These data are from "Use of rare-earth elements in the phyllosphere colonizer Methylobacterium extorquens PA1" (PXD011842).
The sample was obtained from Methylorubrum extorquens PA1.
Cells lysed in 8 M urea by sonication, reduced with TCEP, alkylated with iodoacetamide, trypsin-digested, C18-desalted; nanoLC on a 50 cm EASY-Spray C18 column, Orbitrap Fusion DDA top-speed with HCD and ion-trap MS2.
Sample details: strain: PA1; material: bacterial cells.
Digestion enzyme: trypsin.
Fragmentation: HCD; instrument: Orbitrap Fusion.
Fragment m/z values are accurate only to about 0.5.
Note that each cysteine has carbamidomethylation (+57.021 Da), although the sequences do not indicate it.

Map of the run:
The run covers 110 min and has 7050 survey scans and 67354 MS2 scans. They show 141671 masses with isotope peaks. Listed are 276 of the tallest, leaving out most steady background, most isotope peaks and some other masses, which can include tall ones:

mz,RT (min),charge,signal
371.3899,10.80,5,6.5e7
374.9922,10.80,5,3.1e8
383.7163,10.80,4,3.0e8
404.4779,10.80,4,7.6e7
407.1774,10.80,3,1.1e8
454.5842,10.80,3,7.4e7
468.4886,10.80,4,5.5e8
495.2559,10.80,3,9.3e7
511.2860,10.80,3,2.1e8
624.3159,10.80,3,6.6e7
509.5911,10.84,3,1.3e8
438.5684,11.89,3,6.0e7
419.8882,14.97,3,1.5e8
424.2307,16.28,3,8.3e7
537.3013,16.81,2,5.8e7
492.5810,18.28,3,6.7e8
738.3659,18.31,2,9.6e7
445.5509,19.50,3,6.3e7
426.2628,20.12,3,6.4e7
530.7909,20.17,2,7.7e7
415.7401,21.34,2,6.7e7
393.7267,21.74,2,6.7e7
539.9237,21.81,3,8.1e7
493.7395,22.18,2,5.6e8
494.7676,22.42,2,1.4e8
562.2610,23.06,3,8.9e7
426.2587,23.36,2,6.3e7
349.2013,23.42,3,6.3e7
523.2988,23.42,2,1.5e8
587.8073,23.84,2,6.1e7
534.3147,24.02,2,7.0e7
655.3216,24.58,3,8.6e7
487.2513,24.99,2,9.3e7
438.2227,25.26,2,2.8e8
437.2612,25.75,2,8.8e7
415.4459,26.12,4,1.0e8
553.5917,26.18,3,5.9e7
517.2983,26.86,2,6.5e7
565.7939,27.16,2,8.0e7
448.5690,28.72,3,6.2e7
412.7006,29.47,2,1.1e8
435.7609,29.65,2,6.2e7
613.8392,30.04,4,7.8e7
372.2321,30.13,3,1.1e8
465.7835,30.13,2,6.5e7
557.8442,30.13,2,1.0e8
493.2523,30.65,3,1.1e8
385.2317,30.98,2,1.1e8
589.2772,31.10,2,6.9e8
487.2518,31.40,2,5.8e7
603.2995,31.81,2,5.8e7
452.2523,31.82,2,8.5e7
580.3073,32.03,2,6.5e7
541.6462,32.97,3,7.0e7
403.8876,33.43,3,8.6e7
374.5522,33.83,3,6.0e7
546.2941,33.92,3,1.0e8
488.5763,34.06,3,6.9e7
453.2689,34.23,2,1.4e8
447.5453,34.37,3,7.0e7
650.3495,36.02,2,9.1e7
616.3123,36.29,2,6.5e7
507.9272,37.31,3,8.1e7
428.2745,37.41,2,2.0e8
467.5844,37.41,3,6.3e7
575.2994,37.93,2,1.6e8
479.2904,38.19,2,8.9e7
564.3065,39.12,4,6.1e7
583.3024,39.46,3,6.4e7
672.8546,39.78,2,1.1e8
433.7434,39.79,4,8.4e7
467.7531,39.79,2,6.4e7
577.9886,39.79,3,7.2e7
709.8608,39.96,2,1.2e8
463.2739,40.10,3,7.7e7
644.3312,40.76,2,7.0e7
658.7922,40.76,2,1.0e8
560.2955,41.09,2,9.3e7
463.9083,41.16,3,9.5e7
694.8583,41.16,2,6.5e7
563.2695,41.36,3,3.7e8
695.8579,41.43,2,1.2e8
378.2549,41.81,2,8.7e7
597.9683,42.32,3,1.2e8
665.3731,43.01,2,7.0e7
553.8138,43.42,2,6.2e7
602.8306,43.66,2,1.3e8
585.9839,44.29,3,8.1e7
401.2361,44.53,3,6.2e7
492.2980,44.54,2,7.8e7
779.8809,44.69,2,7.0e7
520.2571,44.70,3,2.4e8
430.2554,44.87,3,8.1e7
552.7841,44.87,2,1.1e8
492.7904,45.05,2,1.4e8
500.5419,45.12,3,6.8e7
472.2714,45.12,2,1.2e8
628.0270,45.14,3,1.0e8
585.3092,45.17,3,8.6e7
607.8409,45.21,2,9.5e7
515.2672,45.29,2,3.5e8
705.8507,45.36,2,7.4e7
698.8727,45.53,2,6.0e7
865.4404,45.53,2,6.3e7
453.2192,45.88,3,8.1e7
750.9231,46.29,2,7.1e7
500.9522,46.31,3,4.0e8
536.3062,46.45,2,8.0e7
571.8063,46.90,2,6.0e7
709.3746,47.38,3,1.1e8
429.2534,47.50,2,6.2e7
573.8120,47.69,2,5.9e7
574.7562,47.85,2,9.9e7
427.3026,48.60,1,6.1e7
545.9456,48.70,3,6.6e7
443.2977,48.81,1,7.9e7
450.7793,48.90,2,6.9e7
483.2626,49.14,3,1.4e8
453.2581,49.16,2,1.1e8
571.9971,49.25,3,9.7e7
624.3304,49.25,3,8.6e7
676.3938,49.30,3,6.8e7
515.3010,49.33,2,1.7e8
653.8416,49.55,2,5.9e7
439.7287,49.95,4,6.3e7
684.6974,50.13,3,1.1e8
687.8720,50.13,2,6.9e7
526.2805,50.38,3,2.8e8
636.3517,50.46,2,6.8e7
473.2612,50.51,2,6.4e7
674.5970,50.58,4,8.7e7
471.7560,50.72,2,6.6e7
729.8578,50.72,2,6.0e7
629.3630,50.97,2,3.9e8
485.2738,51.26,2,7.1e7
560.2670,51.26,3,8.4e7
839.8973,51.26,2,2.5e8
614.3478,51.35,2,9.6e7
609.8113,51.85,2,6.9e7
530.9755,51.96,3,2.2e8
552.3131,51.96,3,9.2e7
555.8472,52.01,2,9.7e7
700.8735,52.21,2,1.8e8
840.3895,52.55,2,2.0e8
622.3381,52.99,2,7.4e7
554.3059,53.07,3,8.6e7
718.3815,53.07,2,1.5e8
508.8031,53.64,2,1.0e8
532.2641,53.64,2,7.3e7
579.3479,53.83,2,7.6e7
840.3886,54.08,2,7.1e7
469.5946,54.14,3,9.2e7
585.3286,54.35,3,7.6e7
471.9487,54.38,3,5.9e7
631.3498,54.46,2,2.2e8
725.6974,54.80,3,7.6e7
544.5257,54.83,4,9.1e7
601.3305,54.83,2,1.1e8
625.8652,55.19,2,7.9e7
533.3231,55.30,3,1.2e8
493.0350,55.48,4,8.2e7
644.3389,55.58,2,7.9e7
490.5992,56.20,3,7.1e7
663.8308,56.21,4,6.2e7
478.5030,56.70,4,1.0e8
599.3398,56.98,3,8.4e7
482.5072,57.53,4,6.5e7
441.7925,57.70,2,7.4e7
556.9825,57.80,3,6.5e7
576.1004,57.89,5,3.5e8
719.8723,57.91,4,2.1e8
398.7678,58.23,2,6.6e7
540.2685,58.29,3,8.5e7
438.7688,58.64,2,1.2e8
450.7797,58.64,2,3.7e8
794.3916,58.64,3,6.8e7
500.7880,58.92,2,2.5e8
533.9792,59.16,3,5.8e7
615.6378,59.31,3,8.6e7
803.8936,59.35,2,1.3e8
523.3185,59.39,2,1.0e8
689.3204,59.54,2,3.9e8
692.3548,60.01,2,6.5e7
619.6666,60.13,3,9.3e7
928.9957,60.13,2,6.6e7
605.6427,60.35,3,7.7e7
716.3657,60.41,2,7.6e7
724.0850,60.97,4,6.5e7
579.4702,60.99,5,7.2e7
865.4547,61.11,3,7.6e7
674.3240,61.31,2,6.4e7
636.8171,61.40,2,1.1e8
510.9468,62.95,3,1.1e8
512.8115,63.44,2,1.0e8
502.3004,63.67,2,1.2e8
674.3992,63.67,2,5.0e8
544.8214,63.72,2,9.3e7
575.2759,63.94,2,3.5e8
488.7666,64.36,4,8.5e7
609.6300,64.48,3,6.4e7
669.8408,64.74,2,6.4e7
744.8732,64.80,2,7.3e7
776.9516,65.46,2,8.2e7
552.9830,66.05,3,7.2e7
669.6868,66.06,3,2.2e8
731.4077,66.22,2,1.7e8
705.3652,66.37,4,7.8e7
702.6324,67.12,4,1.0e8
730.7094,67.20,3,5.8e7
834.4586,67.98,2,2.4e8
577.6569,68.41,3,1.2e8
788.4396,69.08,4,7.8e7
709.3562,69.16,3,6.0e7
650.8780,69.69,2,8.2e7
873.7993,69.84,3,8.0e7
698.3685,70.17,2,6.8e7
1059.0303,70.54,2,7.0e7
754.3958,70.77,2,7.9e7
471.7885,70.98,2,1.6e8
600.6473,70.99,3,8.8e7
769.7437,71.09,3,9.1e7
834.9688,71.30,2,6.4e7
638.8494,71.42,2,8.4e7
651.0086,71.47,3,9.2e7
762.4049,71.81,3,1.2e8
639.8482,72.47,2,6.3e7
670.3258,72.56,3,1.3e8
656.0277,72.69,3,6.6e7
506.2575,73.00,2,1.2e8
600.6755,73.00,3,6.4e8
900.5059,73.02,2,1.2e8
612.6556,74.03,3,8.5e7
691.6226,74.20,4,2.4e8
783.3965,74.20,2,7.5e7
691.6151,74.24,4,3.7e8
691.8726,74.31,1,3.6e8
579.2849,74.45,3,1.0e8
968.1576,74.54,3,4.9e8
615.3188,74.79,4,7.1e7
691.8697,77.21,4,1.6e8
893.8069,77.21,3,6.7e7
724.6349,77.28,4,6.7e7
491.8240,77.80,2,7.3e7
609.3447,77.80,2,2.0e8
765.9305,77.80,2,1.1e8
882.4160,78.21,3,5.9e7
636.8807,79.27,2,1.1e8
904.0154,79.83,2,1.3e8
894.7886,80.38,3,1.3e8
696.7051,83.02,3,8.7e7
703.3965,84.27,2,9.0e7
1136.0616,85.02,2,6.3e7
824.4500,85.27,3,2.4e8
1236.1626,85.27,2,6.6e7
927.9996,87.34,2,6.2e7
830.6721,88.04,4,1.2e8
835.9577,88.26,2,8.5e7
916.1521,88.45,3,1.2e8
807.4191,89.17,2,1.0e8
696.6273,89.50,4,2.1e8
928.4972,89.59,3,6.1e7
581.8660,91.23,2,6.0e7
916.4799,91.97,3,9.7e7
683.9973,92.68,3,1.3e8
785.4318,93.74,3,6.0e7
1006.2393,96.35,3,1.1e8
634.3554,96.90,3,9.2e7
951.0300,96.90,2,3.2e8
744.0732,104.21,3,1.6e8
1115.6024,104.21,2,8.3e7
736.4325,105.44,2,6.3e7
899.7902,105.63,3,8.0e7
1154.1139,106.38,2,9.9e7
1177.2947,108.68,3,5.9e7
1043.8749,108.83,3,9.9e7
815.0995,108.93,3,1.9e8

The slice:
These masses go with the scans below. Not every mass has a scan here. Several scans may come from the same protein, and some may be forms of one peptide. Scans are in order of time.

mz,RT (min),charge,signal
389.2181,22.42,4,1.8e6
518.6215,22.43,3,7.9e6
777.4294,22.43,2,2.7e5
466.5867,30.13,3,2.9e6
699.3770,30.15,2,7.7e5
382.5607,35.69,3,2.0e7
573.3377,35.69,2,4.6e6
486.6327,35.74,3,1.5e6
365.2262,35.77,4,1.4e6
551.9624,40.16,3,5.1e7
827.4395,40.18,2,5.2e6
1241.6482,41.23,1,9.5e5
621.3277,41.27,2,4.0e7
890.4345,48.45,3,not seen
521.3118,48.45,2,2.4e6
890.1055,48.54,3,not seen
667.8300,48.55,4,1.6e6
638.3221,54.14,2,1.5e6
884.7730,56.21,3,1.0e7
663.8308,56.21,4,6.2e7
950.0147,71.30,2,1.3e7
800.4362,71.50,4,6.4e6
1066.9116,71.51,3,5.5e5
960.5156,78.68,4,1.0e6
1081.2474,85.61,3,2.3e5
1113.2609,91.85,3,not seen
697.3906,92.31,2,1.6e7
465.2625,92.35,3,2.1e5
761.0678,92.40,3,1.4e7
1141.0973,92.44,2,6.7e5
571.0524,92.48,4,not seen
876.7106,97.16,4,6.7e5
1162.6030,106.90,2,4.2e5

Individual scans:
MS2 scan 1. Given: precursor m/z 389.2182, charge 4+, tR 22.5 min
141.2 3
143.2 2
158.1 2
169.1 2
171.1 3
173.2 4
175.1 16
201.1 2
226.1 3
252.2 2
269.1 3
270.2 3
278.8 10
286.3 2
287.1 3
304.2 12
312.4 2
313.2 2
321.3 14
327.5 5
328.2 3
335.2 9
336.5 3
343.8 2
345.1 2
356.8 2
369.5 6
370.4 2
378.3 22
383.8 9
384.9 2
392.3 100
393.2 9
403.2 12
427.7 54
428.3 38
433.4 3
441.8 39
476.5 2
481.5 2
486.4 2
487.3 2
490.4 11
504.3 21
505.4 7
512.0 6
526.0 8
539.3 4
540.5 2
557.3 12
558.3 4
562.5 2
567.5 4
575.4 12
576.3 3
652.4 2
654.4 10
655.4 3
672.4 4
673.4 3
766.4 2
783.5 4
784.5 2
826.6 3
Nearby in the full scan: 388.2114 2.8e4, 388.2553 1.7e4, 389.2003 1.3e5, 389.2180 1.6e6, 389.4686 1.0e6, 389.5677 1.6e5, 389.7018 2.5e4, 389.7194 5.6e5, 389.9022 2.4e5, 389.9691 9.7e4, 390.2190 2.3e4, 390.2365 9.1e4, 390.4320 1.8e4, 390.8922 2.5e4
Annotated peaks: 158.1 y1-NH3, 175.1 y1, 278.8 b4²⁺, 287.1 y2-NH3, 304.2 y2, 313.2 b2, 335.2 b5²⁺, 392.3 b6²⁺, 403.2 y3, 441.8 b7²⁺, 490.4 b8²⁺, 504.3 y4, 505.4 y4 M+1, 526.0 b9²⁺, 575.4 y5, 652.4 b5-NH3, 672.4 y6, 783.5 b6, 784.5 b6 M+1
Possible peptides:
  RRENLNVPATVER (secure, 99%)

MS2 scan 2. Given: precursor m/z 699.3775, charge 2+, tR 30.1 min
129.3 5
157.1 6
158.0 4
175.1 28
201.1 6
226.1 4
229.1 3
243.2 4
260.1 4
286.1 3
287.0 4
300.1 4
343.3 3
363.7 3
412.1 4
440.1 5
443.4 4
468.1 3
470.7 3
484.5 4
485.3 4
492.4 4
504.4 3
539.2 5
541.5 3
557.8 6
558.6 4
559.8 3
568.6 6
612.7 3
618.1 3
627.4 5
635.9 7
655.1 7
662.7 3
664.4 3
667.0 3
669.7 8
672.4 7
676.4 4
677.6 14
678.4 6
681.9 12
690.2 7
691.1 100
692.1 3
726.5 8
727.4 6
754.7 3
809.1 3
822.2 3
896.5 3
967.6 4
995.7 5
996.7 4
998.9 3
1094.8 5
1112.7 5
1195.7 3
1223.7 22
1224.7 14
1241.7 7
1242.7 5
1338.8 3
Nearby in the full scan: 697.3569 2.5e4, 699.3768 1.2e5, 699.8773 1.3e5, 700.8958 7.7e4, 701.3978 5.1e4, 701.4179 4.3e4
Compared with scan 1, this peptide measures about 156.10 Da lighter. The peaks in common include scan 1's y1, y4 and y6. Shifted by that mass: scan 1's b6 to 627.4 (b5 here).
Annotated peaks: 129.3 a1, 175.1 y1, 443.4 y8²⁺, 485.3 a4, 504.4 y4, 627.4 b5, 672.4 y6, 726.5 b6, 967.6 a9, 995.7 b9, 996.7 b9 M+1, 1112.7 y10, 1195.7 a11, 1223.7 b11, 1241.7 y11, 1242.7 y11 M+1
Possible peptides:
  RENLNVPATVER (secure, 99%)

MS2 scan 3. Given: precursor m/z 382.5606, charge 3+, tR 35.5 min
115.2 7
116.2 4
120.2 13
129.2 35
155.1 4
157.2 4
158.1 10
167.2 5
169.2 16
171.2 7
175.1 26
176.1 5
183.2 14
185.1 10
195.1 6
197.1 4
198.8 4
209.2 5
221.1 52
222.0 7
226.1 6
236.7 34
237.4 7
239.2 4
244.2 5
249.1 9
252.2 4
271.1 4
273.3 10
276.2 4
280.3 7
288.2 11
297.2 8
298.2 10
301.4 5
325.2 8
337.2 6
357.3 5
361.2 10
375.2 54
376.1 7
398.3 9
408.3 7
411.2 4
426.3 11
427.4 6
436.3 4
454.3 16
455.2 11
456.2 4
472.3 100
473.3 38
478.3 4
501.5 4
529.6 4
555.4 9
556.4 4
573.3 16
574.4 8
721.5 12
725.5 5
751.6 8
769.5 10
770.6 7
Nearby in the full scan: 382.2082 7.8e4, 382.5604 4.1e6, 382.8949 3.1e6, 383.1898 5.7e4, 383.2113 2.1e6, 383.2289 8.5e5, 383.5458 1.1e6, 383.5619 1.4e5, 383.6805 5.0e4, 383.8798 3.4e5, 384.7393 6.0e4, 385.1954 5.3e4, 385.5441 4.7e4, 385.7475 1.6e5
Annotated peaks: 120.2 immonium F, 158.1 y1-NH3, 175.1 y1, 221.1 a2, 236.7 y4²⁺, 249.1 b2, 288.2 y2, 357.3 y3-H2O, 375.2 y3, 376.1 y3 M+1, 454.3 y4-H2O, 472.3 y4, 473.3 y4 M+1, 573.3 y5 or b5, 769.5 y7
Possible peptides:
  TFKPVTPSLR (secure, 99%)

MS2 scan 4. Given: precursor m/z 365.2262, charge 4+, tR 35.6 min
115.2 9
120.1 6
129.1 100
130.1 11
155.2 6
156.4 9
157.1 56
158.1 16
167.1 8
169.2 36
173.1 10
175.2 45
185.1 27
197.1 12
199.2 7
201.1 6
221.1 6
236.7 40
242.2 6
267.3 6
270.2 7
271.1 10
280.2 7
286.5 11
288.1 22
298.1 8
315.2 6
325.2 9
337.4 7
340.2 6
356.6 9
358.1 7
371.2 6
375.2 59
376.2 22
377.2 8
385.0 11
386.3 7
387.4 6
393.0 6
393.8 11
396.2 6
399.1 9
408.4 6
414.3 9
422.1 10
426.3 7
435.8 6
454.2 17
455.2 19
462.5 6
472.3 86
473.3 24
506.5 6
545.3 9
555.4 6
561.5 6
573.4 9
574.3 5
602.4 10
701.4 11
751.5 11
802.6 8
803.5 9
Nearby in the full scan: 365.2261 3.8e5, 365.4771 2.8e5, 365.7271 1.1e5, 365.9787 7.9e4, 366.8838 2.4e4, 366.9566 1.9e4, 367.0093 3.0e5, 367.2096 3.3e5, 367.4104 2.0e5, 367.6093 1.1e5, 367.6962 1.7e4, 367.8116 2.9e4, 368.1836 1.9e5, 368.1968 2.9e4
Relative to scan 3, this peptide measures about 312.22 Da heavier. Shared peaks include that scan's y1, y2, y3, y4 and y4²⁺.
Annotated peaks: 120.1 immonium F, 167.1 b2-H2O, 175.2 y1, 185.1 b2, 236.7 y4²⁺, 270.2 y2-H2O, 271.1 y2-NH3, 288.1 y2, 375.2 y3, 376.2 y3 M+1, 393.8 b7²⁺, 396.2 b4-H2O, 414.3 b4, 472.3 y4, 473.3 y4 M+1, 573.4 y5 or y10²⁺
Possible peptides:
  ALKTFKPVTPSLR (secure, 99%)

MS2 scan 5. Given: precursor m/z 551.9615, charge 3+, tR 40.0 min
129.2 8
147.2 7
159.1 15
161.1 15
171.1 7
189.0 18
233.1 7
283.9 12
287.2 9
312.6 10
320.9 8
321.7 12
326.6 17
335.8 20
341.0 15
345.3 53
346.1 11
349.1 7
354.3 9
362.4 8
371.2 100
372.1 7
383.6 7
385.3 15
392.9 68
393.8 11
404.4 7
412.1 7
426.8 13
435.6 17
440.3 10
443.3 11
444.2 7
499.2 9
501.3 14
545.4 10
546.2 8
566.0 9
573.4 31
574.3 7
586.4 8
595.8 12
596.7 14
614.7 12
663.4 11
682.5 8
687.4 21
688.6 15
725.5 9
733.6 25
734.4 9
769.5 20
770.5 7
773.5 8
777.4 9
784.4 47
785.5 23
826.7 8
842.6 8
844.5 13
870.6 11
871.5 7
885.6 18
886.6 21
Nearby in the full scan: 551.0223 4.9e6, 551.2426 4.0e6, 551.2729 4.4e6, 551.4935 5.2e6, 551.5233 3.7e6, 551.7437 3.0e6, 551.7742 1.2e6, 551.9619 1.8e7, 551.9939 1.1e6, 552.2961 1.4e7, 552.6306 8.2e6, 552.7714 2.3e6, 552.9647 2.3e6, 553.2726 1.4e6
Annotated peaks: 147.2 y1, 159.1 immonium W, 161.1 a2, 171.1 b2-H2O, 189.0 b2, 287.2 b6²⁺, 335.8 b7²⁺, 345.3 y3, 385.3 b8²⁺, 392.9 y7²⁺, 426.8 b9-H2O²⁺, 443.3 y8²⁺, 501.3 y5, 573.4 b6, 574.3 b6 M+1, 687.4 y6, 733.6 y14²⁺, 769.5 b8, 770.5 b8 M+1, 784.4 y7, 785.5 y7 M+1, 870.6 b9, 871.5 b9 M+1, 885.6 y8
Possible peptides:
  TSGGRNPVTPWGVPTK (secure, 99%)

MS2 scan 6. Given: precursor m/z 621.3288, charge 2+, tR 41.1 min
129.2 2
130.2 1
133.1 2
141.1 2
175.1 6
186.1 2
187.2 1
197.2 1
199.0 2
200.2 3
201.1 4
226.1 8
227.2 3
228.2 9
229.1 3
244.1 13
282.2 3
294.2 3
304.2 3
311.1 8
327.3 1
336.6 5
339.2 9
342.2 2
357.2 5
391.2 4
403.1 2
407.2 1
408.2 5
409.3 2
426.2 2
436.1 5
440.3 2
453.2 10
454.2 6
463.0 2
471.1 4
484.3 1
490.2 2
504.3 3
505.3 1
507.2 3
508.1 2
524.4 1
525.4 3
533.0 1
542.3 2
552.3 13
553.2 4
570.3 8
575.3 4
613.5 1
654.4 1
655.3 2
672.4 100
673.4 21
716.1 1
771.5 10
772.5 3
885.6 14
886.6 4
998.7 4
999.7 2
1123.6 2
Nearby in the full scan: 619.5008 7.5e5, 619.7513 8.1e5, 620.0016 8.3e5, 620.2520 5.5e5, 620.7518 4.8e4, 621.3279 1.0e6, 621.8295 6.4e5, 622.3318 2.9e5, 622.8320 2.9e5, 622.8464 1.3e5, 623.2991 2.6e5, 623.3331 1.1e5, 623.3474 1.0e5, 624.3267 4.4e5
Relative to scan 2, this peptide measures about 156.10 Da lighter. Recurring here: scan 2's y1, y4 and y6. Shifted by that mass: that scan's b5 to 471.1 (b4 here), b6 to 570.3 (b5 here).
Annotated peaks: 175.1 y1, 226.1 b2-H2O, 244.1 b2, 304.2 y2, 339.2 b3-H2O, 357.2 b3, 453.2 b4-H2O, 471.1 b4, 504.3 y4, 542.3 a5, 552.3 b5-H2O, 570.3 b5, 575.3 y5, 654.4 y6-H2O, 655.3 y6-NH3, 672.4 y6, 673.4 y6 M+1, 771.5 y7, 772.5 y7 M+1, 885.6 y8, 886.6 y8 M+1, 998.7 y9, 999.7 y9 M+1
Possible peptides:
  ENLNVPATVER (secure, 99%)

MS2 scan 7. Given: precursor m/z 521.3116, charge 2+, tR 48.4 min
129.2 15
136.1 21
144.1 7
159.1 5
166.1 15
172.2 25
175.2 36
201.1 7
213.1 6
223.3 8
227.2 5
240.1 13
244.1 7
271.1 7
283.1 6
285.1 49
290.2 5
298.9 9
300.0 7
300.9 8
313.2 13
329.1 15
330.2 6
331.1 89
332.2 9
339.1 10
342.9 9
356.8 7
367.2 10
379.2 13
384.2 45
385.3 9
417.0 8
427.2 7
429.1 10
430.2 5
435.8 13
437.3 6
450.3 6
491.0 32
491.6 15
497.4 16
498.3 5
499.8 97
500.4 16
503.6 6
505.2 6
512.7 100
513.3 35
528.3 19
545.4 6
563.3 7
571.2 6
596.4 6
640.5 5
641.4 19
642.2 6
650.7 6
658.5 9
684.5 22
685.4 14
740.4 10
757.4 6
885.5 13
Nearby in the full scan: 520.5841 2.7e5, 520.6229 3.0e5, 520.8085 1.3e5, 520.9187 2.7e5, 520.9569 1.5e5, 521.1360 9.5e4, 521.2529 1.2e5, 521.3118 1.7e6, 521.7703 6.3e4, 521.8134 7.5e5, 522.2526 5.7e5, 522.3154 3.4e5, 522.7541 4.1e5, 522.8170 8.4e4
Annotated peaks: 144.1 a1, 172.2 b1, 175.2 y1, 285.1 b2, 313.2 y2-H2O, 331.1 y2, 367.2 b3-NH3, 379.2 y6²⁺, 384.2 b3, 385.3 b3 M+1, 435.8 y7²⁺, 497.4 b4, 498.3 b4 M+1, 512.7 parent-H2O²⁺, 528.3 y4-NH3, 545.4 y4, 596.4 b5, 640.5 y5-H2O, 641.4 y5-NH3, 642.2 y5-NH3 M+1, 658.5 y5, 740.4 y6-NH3, 757.4 y6
Possible peptides:
  [Carbamyl]-QLVLVDRR (probable, 90%)

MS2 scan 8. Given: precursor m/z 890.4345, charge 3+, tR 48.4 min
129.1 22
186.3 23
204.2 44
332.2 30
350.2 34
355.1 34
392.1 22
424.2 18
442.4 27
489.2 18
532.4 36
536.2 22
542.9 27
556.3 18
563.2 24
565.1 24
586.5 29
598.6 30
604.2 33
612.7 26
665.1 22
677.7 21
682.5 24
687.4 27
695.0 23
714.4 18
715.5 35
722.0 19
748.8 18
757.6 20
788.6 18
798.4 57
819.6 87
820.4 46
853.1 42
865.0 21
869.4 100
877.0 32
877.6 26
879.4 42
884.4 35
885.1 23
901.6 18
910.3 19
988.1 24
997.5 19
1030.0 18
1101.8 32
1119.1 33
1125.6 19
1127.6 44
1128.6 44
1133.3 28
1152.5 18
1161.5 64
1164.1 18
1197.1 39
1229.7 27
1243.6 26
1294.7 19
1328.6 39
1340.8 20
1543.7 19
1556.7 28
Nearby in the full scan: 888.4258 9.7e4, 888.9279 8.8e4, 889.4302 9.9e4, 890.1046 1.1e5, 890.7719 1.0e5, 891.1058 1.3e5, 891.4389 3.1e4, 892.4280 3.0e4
Annotated peaks: 129.1 y1-H2O, 186.3 y2-H2O, 204.2 y2, 332.2 b3-H2O, 350.2 b3, 536.2 b5, 586.5 b11²⁺, 665.1 y12²⁺, 714.4 y13²⁺, 820.4 b16²⁺, 853.1 y24³⁺, 884.4 parent-H2O³⁺, 997.5 b9-H2O, 1127.6 y10, 1328.6 y12
Possible peptides:
  LVHGQ[Deamidated]CFATVGAVSNPDHM[Oxidation]NISLGK (outside chance, 30%)
  LVHGQCFATVGAVSNPDHM[Oxidation]N[Deamidated]ISLGK (outside chance, 15%)
  LVHGQCFATVGAVSN[Deamidated]PDHM[Oxidation]NISLGK (outside chance, 5%)
  LVHGQCFATVGAVSNPDHM[Oxidation]NISLGK as its M+1 isotope (outside chance, 5%)

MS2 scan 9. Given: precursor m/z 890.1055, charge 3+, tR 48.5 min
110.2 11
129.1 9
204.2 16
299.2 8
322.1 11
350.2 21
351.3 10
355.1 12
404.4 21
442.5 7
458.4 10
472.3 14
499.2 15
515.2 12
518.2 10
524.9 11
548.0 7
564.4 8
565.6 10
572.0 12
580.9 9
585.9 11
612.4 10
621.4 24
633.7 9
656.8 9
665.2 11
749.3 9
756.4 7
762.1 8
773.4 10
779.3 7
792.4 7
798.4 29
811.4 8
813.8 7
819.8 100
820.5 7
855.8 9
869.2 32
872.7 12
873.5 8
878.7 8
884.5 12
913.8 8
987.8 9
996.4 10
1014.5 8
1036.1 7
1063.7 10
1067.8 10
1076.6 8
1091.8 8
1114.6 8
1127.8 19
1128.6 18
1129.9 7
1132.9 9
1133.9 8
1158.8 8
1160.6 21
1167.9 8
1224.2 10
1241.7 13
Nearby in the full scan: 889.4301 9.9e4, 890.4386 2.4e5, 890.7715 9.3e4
Annotated peaks: 110.2 immonium H, 129.1 y1-H2O, 204.2 y2, 299.2 y3-H2O, 350.2 b3, 404.4 y4, 458.4 y8²⁺, 564.4 y10²⁺, 585.9 b11²⁺, 621.4 b12²⁺ or y11²⁺, 665.2 y12²⁺, 819.8 y23³⁺ or b16²⁺, 878.7 y17²⁺, 884.5 parent-H2O³⁺, 987.8 y19²⁺, 1014.5 b9, 1067.8 y20²⁺ or b20-H2O²⁺, 1076.6 b20²⁺, 1127.8 y10, 1224.2 b23-H2O²⁺, 1241.7 y11 or b12
Possible peptides:
  LVHGQCFATVGAVSNPDHM[Oxidation]NISLGK (secure, 98%)

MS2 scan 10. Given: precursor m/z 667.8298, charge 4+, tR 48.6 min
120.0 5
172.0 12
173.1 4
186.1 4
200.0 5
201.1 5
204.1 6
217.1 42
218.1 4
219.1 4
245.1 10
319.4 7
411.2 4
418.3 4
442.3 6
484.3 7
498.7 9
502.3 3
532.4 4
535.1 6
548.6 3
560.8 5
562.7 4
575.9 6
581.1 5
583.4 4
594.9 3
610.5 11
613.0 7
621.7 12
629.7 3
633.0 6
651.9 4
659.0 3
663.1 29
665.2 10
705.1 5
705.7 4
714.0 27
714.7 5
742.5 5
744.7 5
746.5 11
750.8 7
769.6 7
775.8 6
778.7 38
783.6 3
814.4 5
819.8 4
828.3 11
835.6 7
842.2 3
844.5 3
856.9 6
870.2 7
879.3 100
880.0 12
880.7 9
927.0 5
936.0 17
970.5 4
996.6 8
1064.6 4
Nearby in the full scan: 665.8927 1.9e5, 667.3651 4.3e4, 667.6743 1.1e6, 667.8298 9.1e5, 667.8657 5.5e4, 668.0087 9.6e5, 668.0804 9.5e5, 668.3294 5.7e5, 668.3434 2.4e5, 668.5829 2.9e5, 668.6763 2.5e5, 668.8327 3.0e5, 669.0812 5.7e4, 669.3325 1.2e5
Annotated peaks: 120.0 immonium F, 186.1 y2-H2O, 498.7 b9-H2O²⁺, 621.7 b12²⁺ or y11²⁺, 665.2 y12²⁺, 778.7 y15²⁺ or y7, 828.3 y16²⁺, 842.2 b7
Possible peptides:
  LVHGQCFATVGAVSNPDHM[Oxidation]NISLGK (probable, 90%)

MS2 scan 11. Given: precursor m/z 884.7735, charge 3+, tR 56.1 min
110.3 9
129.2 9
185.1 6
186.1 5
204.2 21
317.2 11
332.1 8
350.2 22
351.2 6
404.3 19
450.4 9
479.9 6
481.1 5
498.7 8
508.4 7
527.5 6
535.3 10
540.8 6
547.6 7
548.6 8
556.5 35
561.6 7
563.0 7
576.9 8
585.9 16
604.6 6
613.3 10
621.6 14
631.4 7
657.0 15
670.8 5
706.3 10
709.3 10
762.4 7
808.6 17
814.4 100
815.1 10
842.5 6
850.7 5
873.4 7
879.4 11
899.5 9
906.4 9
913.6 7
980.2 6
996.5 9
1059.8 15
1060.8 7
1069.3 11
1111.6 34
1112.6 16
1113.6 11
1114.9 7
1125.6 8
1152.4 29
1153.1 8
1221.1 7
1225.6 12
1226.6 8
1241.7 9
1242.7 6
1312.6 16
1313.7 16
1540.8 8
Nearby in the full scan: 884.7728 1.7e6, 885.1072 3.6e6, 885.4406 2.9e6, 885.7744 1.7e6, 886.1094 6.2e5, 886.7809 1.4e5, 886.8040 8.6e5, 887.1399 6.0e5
Against scan 9, the neutral mass is about 16.00 Da lighter. Shared peaks include that scan's b3, b11²⁺, y2 and y4. Moved by the same mass, divided by the ion's charge: that scan's y8²⁺ to 450.4, y10 to 1111.6, y10²⁺ to 556.5, y12²⁺ to 657.0.
Annotated peaks: 110.3 immonium H, 185.1 a2, 204.2 y2, 317.2 y3, 350.2 b3, 351.2 b3 M+1, 404.3 y4, 450.4 y8²⁺, 535.3 b5, 556.5 y10²⁺, 585.9 b11²⁺, 621.6 b12²⁺, 631.4 y6, 657.0 y12²⁺, 670.8 b13²⁺, 814.4 y23³⁺ or a7, 842.5 b7, 899.5 y8, 906.4 y18²⁺, 913.6 b8, 996.5 b9-H2O or y9-H2O, 1059.8 y20²⁺ or b20-H2O²⁺, 1111.6 y10, 1112.6 y10 M+1, 1152.4 y22²⁺ or b11-H2O, 1225.6 y11, 1226.6 y11 M+1, 1241.7 b12, 1242.7 b12 M+1, 1312.6 y12, 1313.7 y12 M+1
Possible peptides:
  LVHGQCFATVGAVSNPDHMNISLGK (secure, 99%)

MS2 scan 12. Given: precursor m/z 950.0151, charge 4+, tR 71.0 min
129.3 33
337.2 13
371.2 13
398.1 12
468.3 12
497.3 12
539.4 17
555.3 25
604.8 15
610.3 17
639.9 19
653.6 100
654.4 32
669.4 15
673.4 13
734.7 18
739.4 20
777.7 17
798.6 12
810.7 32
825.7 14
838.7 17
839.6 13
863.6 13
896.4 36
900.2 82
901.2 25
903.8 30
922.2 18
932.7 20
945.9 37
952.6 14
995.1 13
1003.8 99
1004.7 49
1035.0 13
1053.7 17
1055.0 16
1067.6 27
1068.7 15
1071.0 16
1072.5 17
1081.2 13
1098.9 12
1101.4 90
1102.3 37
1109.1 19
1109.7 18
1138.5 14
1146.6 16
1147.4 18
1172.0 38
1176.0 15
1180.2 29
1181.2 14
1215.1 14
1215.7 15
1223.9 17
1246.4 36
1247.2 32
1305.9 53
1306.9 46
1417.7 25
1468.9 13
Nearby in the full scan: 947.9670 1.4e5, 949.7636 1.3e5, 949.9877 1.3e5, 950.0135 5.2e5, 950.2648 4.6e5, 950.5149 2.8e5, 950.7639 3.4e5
Annotated peaks: 129.3 y1-H2O, 337.2 b4-H2O, 371.2 y3-H2O, 653.6 y12²⁺, 669.4 a7 or b21³⁺, 734.7 b15²⁺ or y22³⁺, 739.4 y6, 798.6 b16²⁺, 810.7 b8, 838.7 y7, 863.6 b9-H2O or b27³⁺, 896.4 y17²⁺ or b28³⁺, 932.7 b19²⁺, 1003.8 b21²⁺, 1067.6 b11, 1068.7 b11 M+1, 1101.4 y22²⁺, 1109.7 y10, 1172.0 b25-H2O²⁺, 1215.1 y24²⁺, 1246.4 b26²⁺, 1305.9 y12, 1306.9 y12 M+1
Possible peptides:
  LSPGDKVIAGESVDVKPGNAAPIGSMPVGTIVHNVELK as its M+1 isotope (favoured, 80%)
  LSPGDKVIAGESVDVKPGN[Deamidated]AAPIGSMPVGTIVHNVELK (outside chance, 5%)

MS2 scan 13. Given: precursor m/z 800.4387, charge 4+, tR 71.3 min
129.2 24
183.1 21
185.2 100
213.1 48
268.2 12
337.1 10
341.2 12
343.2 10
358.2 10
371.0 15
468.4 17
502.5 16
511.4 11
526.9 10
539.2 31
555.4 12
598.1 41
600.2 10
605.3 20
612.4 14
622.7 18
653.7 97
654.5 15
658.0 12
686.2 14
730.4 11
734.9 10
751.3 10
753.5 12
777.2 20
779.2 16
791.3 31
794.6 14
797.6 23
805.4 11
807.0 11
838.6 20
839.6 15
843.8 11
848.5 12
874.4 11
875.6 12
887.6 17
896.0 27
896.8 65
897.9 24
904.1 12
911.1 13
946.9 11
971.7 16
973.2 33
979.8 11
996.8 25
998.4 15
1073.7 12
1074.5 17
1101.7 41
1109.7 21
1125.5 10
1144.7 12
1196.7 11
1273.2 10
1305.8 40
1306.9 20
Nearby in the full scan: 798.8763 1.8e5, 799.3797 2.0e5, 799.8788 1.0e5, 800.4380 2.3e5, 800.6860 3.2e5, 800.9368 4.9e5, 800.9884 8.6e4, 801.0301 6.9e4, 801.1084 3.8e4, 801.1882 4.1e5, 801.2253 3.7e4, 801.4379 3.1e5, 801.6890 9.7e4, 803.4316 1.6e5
Annotated peaks: 129.2 y1-H2O, 185.2 a2, 213.1 b2, 341.2 b4, 526.9 y9²⁺, 555.4 y10²⁺, 598.1 y17³⁺, 653.7 y12²⁺, 753.5 b16²⁺ or b8-H2O, 791.3 y15²⁺, 838.6 y7 or b18²⁺, 896.0 y17²⁺, 1074.5 b23²⁺, 1109.7 y10, 1305.8 y12, 1306.9 y12 M+1
Possible peptides:
  VIAGESVDVKPGNAAPIGSMPVGTIVHNVELK (probable, 90%)

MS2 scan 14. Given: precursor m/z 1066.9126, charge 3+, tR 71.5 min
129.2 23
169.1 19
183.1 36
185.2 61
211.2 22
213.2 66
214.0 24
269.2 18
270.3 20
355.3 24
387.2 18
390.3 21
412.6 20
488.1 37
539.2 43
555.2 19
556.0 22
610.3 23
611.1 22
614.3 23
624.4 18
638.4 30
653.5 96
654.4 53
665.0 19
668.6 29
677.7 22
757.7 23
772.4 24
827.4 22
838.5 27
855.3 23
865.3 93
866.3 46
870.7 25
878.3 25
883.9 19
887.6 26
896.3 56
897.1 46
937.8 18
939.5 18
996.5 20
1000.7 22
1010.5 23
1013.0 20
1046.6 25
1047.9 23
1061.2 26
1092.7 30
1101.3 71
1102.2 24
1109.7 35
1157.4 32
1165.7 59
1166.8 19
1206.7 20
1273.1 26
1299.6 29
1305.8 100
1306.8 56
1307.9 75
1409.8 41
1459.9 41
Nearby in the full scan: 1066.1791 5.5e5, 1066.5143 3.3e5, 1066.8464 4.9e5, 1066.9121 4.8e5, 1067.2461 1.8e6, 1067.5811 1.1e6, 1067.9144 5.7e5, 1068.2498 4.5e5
Same neutral mass as scan 13, in a different charge state and at about the same time. Shared peaks include that scan's b2, y10, y12, y12²⁺ and y17²⁺.
Annotated peaks: 129.2 y1-H2O, 185.2 a2, 213.2 b2, 638.4 b7-H2O, 653.5 y12²⁺, 838.5 y7, 896.3 y17²⁺, 937.8 b29³⁺, 1061.2 parent-H2O³⁺, 1101.3 y22²⁺, 1109.7 y10, 1299.6 b27²⁺, 1305.8 y12, 1306.8 y12 M+1
Possible peptides:
  VIAGESVDVKPGNAAPIGSMPVGTIVHNVELK (probable, 90%)

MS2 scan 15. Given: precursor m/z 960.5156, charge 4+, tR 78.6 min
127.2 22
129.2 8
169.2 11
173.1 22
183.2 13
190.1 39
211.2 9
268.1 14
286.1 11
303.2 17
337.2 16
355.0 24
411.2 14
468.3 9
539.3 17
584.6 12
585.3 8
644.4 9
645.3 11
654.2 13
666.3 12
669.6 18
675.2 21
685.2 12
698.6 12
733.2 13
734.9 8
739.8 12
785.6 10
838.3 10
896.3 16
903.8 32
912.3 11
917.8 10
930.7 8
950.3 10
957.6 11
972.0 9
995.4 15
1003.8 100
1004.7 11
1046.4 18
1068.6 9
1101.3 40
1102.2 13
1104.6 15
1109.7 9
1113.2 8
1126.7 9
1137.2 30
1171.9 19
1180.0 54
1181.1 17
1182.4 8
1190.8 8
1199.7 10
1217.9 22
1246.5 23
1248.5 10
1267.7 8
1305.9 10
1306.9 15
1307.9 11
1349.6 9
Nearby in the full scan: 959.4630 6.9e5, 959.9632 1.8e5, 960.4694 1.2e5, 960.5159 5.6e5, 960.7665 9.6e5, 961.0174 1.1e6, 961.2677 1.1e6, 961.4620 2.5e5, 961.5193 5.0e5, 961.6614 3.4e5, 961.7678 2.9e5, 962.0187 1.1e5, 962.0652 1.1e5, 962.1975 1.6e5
Annotated peaks: nothing assigned
Possible peptides: unknown

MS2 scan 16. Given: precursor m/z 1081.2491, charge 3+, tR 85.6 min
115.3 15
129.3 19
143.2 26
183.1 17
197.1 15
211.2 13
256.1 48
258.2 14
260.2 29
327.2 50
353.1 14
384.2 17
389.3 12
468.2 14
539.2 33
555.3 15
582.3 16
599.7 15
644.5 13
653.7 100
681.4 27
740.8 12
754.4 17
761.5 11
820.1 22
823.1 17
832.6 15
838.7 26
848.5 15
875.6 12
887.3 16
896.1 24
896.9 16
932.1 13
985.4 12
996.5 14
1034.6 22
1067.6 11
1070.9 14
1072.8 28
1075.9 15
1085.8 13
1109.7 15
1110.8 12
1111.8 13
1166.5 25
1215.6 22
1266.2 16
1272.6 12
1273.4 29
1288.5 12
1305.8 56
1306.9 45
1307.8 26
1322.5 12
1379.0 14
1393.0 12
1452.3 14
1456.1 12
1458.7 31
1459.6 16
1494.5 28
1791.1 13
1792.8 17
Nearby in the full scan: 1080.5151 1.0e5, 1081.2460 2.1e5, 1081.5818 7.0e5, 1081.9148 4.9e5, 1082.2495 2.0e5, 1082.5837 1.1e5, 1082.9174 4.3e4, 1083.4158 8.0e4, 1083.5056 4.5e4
Annotated peaks: 115.3 a1, 143.2 b1, 256.1 b2, 260.2 y2, 327.2 b3, 384.2 b4, 389.3 y3, 555.3 y10²⁺, 582.3 b6-H2O, 653.7 y12²⁺, 681.4 b7-H2O, 838.7 y7 or y16-H2O²⁺, 848.5 y25³⁺, 887.3 y17-H2O²⁺, 896.1 y17²⁺, 996.5 y30³⁺, 1034.6 y9-H2O, 1109.7 y10, 1110.8 y10 M+1, 1272.6 y25²⁺, 1305.8 y12, 1306.9 y12 M+1, 1458.7 y29²⁺, 1791.1 y17
Possible peptides:
  [Carbamyl]-VIAGESVDVKPGNAAPIGSMPVGTIVHNVELK (uncertain, 40%)

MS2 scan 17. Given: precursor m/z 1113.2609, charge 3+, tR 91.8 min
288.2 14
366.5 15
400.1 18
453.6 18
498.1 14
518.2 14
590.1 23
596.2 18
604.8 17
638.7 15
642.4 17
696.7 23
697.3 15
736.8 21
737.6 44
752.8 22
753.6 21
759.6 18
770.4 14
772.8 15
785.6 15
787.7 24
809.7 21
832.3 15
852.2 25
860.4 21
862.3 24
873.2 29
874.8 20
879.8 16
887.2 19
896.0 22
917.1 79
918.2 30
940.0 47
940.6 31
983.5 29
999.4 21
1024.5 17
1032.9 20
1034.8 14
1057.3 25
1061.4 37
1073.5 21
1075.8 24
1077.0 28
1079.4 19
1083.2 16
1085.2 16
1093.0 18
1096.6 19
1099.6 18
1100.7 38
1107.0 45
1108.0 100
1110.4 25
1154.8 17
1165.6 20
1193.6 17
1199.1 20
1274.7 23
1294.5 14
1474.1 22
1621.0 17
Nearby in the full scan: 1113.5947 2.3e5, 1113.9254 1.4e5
Annotated peaks: 400.1 y3, 696.7 b12²⁺, 697.3 y6, 809.7 b14²⁺, 917.1 y16²⁺, 940.0 y25³⁺, 1032.9 y27³⁺, 1075.8 y28³⁺ or y9
Possible peptides:
  IEYDPNRTAFIALITFPDGKQSYILAPQR (probable, 90%)

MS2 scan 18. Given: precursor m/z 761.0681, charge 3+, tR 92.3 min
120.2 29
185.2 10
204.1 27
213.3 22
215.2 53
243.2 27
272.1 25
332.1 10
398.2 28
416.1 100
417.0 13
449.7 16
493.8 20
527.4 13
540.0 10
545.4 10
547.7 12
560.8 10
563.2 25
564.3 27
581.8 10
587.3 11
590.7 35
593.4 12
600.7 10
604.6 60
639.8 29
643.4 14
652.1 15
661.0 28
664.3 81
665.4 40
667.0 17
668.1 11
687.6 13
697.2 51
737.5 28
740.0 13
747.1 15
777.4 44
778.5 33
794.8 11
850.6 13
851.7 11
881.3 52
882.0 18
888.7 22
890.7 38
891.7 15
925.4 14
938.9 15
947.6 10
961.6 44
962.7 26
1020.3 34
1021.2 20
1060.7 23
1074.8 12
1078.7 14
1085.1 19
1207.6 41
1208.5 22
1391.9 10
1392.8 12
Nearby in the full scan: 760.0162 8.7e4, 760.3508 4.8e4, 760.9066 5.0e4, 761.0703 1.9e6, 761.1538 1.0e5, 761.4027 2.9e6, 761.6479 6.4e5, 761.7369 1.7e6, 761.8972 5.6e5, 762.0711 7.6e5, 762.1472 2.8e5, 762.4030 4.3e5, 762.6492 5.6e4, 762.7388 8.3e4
Annotated peaks: 120.2 immonium F, 204.1 y2, 215.2 a2, 243.2 b2, 398.2 y4-H2O, 416.1 y4, 417.0 y4 M+1, 563.2 y5, 604.6 b10²⁺, 652.1 b11-H2O²⁺, 661.0 b11²⁺, 664.3 y6, 665.4 y6 M+1, 687.6 b12-H2O²⁺, 697.2 y13²⁺, 777.4 y7, 881.3 y16²⁺, 890.7 y8, 891.7 y8 M+1, 938.9 y17²⁺, 961.6 y9, 962.7 y9 M+1, 1020.3 y18²⁺, 1060.7 b9, 1074.8 y10, 1207.6 b10, 1208.5 b10 M+1
Possible peptides:
  IEYDPNRTAFIALITFPDGK (secure, 99%)

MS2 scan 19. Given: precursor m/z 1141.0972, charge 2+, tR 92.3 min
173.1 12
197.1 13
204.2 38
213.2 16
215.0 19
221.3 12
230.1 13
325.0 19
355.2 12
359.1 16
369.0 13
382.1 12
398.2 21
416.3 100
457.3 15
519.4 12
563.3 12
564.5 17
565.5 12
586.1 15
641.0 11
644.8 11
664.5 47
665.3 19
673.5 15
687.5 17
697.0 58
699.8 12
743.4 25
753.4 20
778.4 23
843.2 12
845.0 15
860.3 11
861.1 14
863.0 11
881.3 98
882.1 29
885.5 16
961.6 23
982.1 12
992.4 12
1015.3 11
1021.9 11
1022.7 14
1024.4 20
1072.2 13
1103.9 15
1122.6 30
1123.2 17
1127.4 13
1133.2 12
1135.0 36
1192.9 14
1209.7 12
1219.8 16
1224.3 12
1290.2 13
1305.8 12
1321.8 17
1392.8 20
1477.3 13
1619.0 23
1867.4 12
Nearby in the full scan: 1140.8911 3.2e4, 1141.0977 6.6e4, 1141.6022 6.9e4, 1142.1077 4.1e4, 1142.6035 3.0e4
Same neutral mass as scan 18, at another charge and at about the same time. The peaks in common include that scan's y2, y4, y5, y6, y9 and y16²⁺.
Annotated peaks: 204.2 y2, 215.0 a2, 398.2 y4-H2O, 416.3 y4, 563.3 y5, 664.5 y6, 665.3 y6 M+1, 860.3 b15²⁺ or a7, 881.3 y16²⁺, 961.6 y9, 982.1 b17²⁺
Possible peptides:
  IEYDPNRTAFIALITFPDGK (probable, 90%)

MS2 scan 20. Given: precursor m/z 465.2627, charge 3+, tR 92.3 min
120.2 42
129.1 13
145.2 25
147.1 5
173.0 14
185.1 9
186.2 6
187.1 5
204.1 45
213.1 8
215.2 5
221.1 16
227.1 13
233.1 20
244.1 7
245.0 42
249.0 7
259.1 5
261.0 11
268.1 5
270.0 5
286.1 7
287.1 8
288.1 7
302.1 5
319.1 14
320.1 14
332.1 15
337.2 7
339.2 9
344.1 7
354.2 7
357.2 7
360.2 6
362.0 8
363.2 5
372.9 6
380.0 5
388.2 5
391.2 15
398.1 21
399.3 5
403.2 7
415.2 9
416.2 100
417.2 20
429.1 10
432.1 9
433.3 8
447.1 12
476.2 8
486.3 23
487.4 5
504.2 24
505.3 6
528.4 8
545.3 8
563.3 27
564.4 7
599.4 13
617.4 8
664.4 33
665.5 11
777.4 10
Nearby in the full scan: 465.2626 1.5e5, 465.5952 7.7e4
Against scan 19, the neutral mass is about 887.41 Da lighter. The peaks in common include that scan's y2, y4, y5 and y6.
Annotated peaks: 120.2 immonium F, 129.1 y1-H2O, 145.2 a2, 147.1 y1, 173.0 b2, 204.1 y2, 319.1 y3, 320.1 b3, 415.2 b4-H2O, 416.2 y4, 417.2 y4 M+1, 476.2 a5, 486.3 b5-H2O, 487.4 b5-H2O M+1, 504.2 b5, 505.3 b5 M+1, 545.3 y5-H2O, 563.3 y5, 564.4 y5 M+1, 599.4 b6-H2O, 617.4 b6, 664.4 y6, 665.5 y6 M+1, 777.4 y7
Possible peptides:
  TAFIALITFPDGK (secure, 99%)

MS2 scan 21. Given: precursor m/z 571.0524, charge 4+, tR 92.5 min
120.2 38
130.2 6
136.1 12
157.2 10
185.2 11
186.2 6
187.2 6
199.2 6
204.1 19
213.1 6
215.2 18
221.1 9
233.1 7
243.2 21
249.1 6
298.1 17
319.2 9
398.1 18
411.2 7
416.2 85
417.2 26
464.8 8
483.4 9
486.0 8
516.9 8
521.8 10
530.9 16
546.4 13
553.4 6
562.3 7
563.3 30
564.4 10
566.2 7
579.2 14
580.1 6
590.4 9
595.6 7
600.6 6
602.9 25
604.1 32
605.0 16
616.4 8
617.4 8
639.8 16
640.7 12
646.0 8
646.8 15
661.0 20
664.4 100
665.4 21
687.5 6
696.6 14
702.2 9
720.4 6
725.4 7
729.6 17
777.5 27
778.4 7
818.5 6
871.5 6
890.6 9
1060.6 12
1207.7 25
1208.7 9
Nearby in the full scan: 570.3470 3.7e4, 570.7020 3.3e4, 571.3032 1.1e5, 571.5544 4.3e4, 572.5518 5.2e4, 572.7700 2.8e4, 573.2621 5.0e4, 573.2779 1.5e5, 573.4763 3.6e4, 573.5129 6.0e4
Same neutral mass as scan 19, in a different charge state and at about the same time. The peaks in common include that scan's y2, y4, y5 and y6.
Annotated peaks: 120.2 immonium F, 130.2 y1-NH3, 136.1 immonium Y, 204.1 y2, 215.2 a2, 243.2 b2, 319.2 y3, 398.1 y4-H2O, 416.2 y4, 417.2 y4 M+1, 530.9 b9²⁺, 546.4 y5-NH3, 563.3 y5, 564.4 y5 M+1, 590.4 a5, 604.1 b10²⁺, 646.8 y12²⁺, 661.0 b11²⁺, 664.4 y6, 665.4 y6 M+1, 687.5 b12-H2O²⁺, 696.6 b12²⁺, 777.5 y7, 778.4 y7 M+1, 871.5 b7-NH3, 890.6 y8, 1060.6 b9, 1207.7 b10, 1208.7 b10 M+1
Possible peptides:
  IEYDPNRTAFIALITFPDGK (secure, 99%)

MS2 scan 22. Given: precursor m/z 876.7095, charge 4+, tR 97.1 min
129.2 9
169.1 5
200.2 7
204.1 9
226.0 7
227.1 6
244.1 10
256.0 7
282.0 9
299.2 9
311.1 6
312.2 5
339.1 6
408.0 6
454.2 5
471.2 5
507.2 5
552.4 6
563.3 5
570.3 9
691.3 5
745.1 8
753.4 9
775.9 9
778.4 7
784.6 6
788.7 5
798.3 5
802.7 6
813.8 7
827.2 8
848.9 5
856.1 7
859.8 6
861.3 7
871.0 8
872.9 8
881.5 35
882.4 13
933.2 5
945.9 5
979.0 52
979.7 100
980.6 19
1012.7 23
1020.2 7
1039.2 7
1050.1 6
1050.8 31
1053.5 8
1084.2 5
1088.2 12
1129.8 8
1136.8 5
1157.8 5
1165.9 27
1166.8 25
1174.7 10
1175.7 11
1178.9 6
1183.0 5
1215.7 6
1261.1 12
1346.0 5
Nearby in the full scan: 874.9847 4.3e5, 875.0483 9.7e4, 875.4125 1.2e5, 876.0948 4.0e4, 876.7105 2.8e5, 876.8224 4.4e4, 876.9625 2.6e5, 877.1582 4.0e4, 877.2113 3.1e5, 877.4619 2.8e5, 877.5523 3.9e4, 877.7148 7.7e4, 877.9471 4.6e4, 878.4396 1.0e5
Relative to scan 18, this peptide measures about 1222.63 Da heavier. Shared peaks include scan 18's y2, y5 and y18²⁺. Shifted by that mass, divided by the ion's charge: that scan's b10²⁺ to 1215.7 (b21²⁺ here).
Annotated peaks: 129.2 y1-H2O, 204.1 y2, 226.0 b2-H2O, 244.1 b2, 282.0 y5²⁺, 339.1 b3-H2O, 454.2 b4-NH3, 471.2 b4, 552.4 b5-H2O, 563.3 y5, 570.3 b5, 775.9 y14²⁺, 979.0 y26³⁺, 1020.2 y18²⁺, 1215.7 b21²⁺
Possible peptides:
  ENLNVPATVERIEYDPNRTAFIALITFPDGK (probable, 90%)

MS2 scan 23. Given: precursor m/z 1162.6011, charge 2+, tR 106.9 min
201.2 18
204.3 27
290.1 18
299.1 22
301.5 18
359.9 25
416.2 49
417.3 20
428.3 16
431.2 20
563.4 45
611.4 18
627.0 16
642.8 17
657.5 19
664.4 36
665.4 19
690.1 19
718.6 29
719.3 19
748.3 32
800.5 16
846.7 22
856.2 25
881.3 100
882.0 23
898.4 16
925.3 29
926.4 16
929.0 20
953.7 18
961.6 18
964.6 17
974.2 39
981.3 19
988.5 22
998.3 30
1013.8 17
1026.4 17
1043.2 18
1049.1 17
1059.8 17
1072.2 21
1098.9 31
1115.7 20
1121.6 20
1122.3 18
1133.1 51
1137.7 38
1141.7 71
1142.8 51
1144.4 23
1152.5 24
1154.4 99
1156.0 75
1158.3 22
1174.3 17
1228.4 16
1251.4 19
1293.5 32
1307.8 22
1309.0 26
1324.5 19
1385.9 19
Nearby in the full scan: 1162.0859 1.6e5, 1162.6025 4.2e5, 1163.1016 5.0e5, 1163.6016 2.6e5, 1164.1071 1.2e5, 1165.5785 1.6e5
Annotated peaks: nothing assigned
Possible peptides: unidentified

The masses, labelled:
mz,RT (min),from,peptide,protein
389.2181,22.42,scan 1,RRENLNVPATVER,rplB
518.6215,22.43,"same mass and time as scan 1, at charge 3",RRENLNVPATVER,rplB
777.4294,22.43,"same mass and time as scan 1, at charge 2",RRENLNVPATVER,rplB
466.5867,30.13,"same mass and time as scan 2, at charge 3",RENLNVPATVER,rplB
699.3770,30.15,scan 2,RENLNVPATVER,rplB
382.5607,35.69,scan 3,TFKPVTPSLR,rplB
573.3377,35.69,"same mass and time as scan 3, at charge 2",TFKPVTPSLR,rplB
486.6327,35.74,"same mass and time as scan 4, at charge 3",ALKTFKPVTPSLR,rplB
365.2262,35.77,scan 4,ALKTFKPVTPSLR,rplB
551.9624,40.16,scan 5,TSGGRNPVTPWGVPTK,rplB
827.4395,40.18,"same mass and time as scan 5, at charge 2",TSGGRNPVTPWGVPTK,rplB
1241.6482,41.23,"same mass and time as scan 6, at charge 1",ENLNVPATVER,rplB
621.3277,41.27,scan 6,ENLNVPATVER,rplB
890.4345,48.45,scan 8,LVHGQ[Deamidated]CFATVGAVSNPDHM[Oxidation]NISLGK (only a guess),"rplB, if the peptide is right"
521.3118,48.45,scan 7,[Carbamyl]-QLVLVDRR,rplB
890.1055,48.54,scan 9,LVHGQCFATVGAVSNPDHM[Oxidation]NISLGK,rplB
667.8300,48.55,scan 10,LVHGQCFATVGAVSNPDHM[Oxidation]NISLGK,rplB
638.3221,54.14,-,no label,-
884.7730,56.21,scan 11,LVHGQCFATVGAVSNPDHMNISLGK,rplB
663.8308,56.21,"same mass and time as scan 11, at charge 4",LVHGQCFATVGAVSNPDHMNISLGK,rplB
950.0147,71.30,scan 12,LSPGDKVIAGESVDVKPGNAAPIGSMPVGTIVHNVELK as its M+1 isotope (uncertain),rplB
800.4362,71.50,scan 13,VIAGESVDVKPGNAAPIGSMPVGTIVHNVELK,rplB
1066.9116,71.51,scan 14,VIAGESVDVKPGNAAPIGSMPVGTIVHNVELK,rplB
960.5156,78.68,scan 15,no label,-
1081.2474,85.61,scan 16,[Carbamyl]-VIAGESVDVKPGNAAPIGSMPVGTIVHNVELK (only a guess),"rplB, if the peptide is right"
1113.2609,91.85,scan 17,IEYDPNRTAFIALITFPDGKQSYILAPQR,rplB
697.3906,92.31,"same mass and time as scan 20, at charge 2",TAFIALITFPDGK,rplB
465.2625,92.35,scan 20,TAFIALITFPDGK,rplB
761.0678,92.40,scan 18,IEYDPNRTAFIALITFPDGK,rplB
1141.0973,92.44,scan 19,IEYDPNRTAFIALITFPDGK,rplB
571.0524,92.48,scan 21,IEYDPNRTAFIALITFPDGK,rplB
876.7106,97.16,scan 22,ENLNVPATVERIEYDPNRTAFIALITFPDGK,rplB
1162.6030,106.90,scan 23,no label,-

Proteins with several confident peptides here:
- Scans 1, 2, 3, 4, 5, 6, 7, 9, 10, 11, 12, 13, 14, 17, 18, 19, 20, 21 and 22: 14 peptides of Large ribosomal subunit protein uL2 (rplB, A9W4Q4, Methylorubrum extorquens). These scans cover residues 2-22, 69-148, 184-208 and 240-255 of its 278 residues. Scans 8 and 16 may belong here too.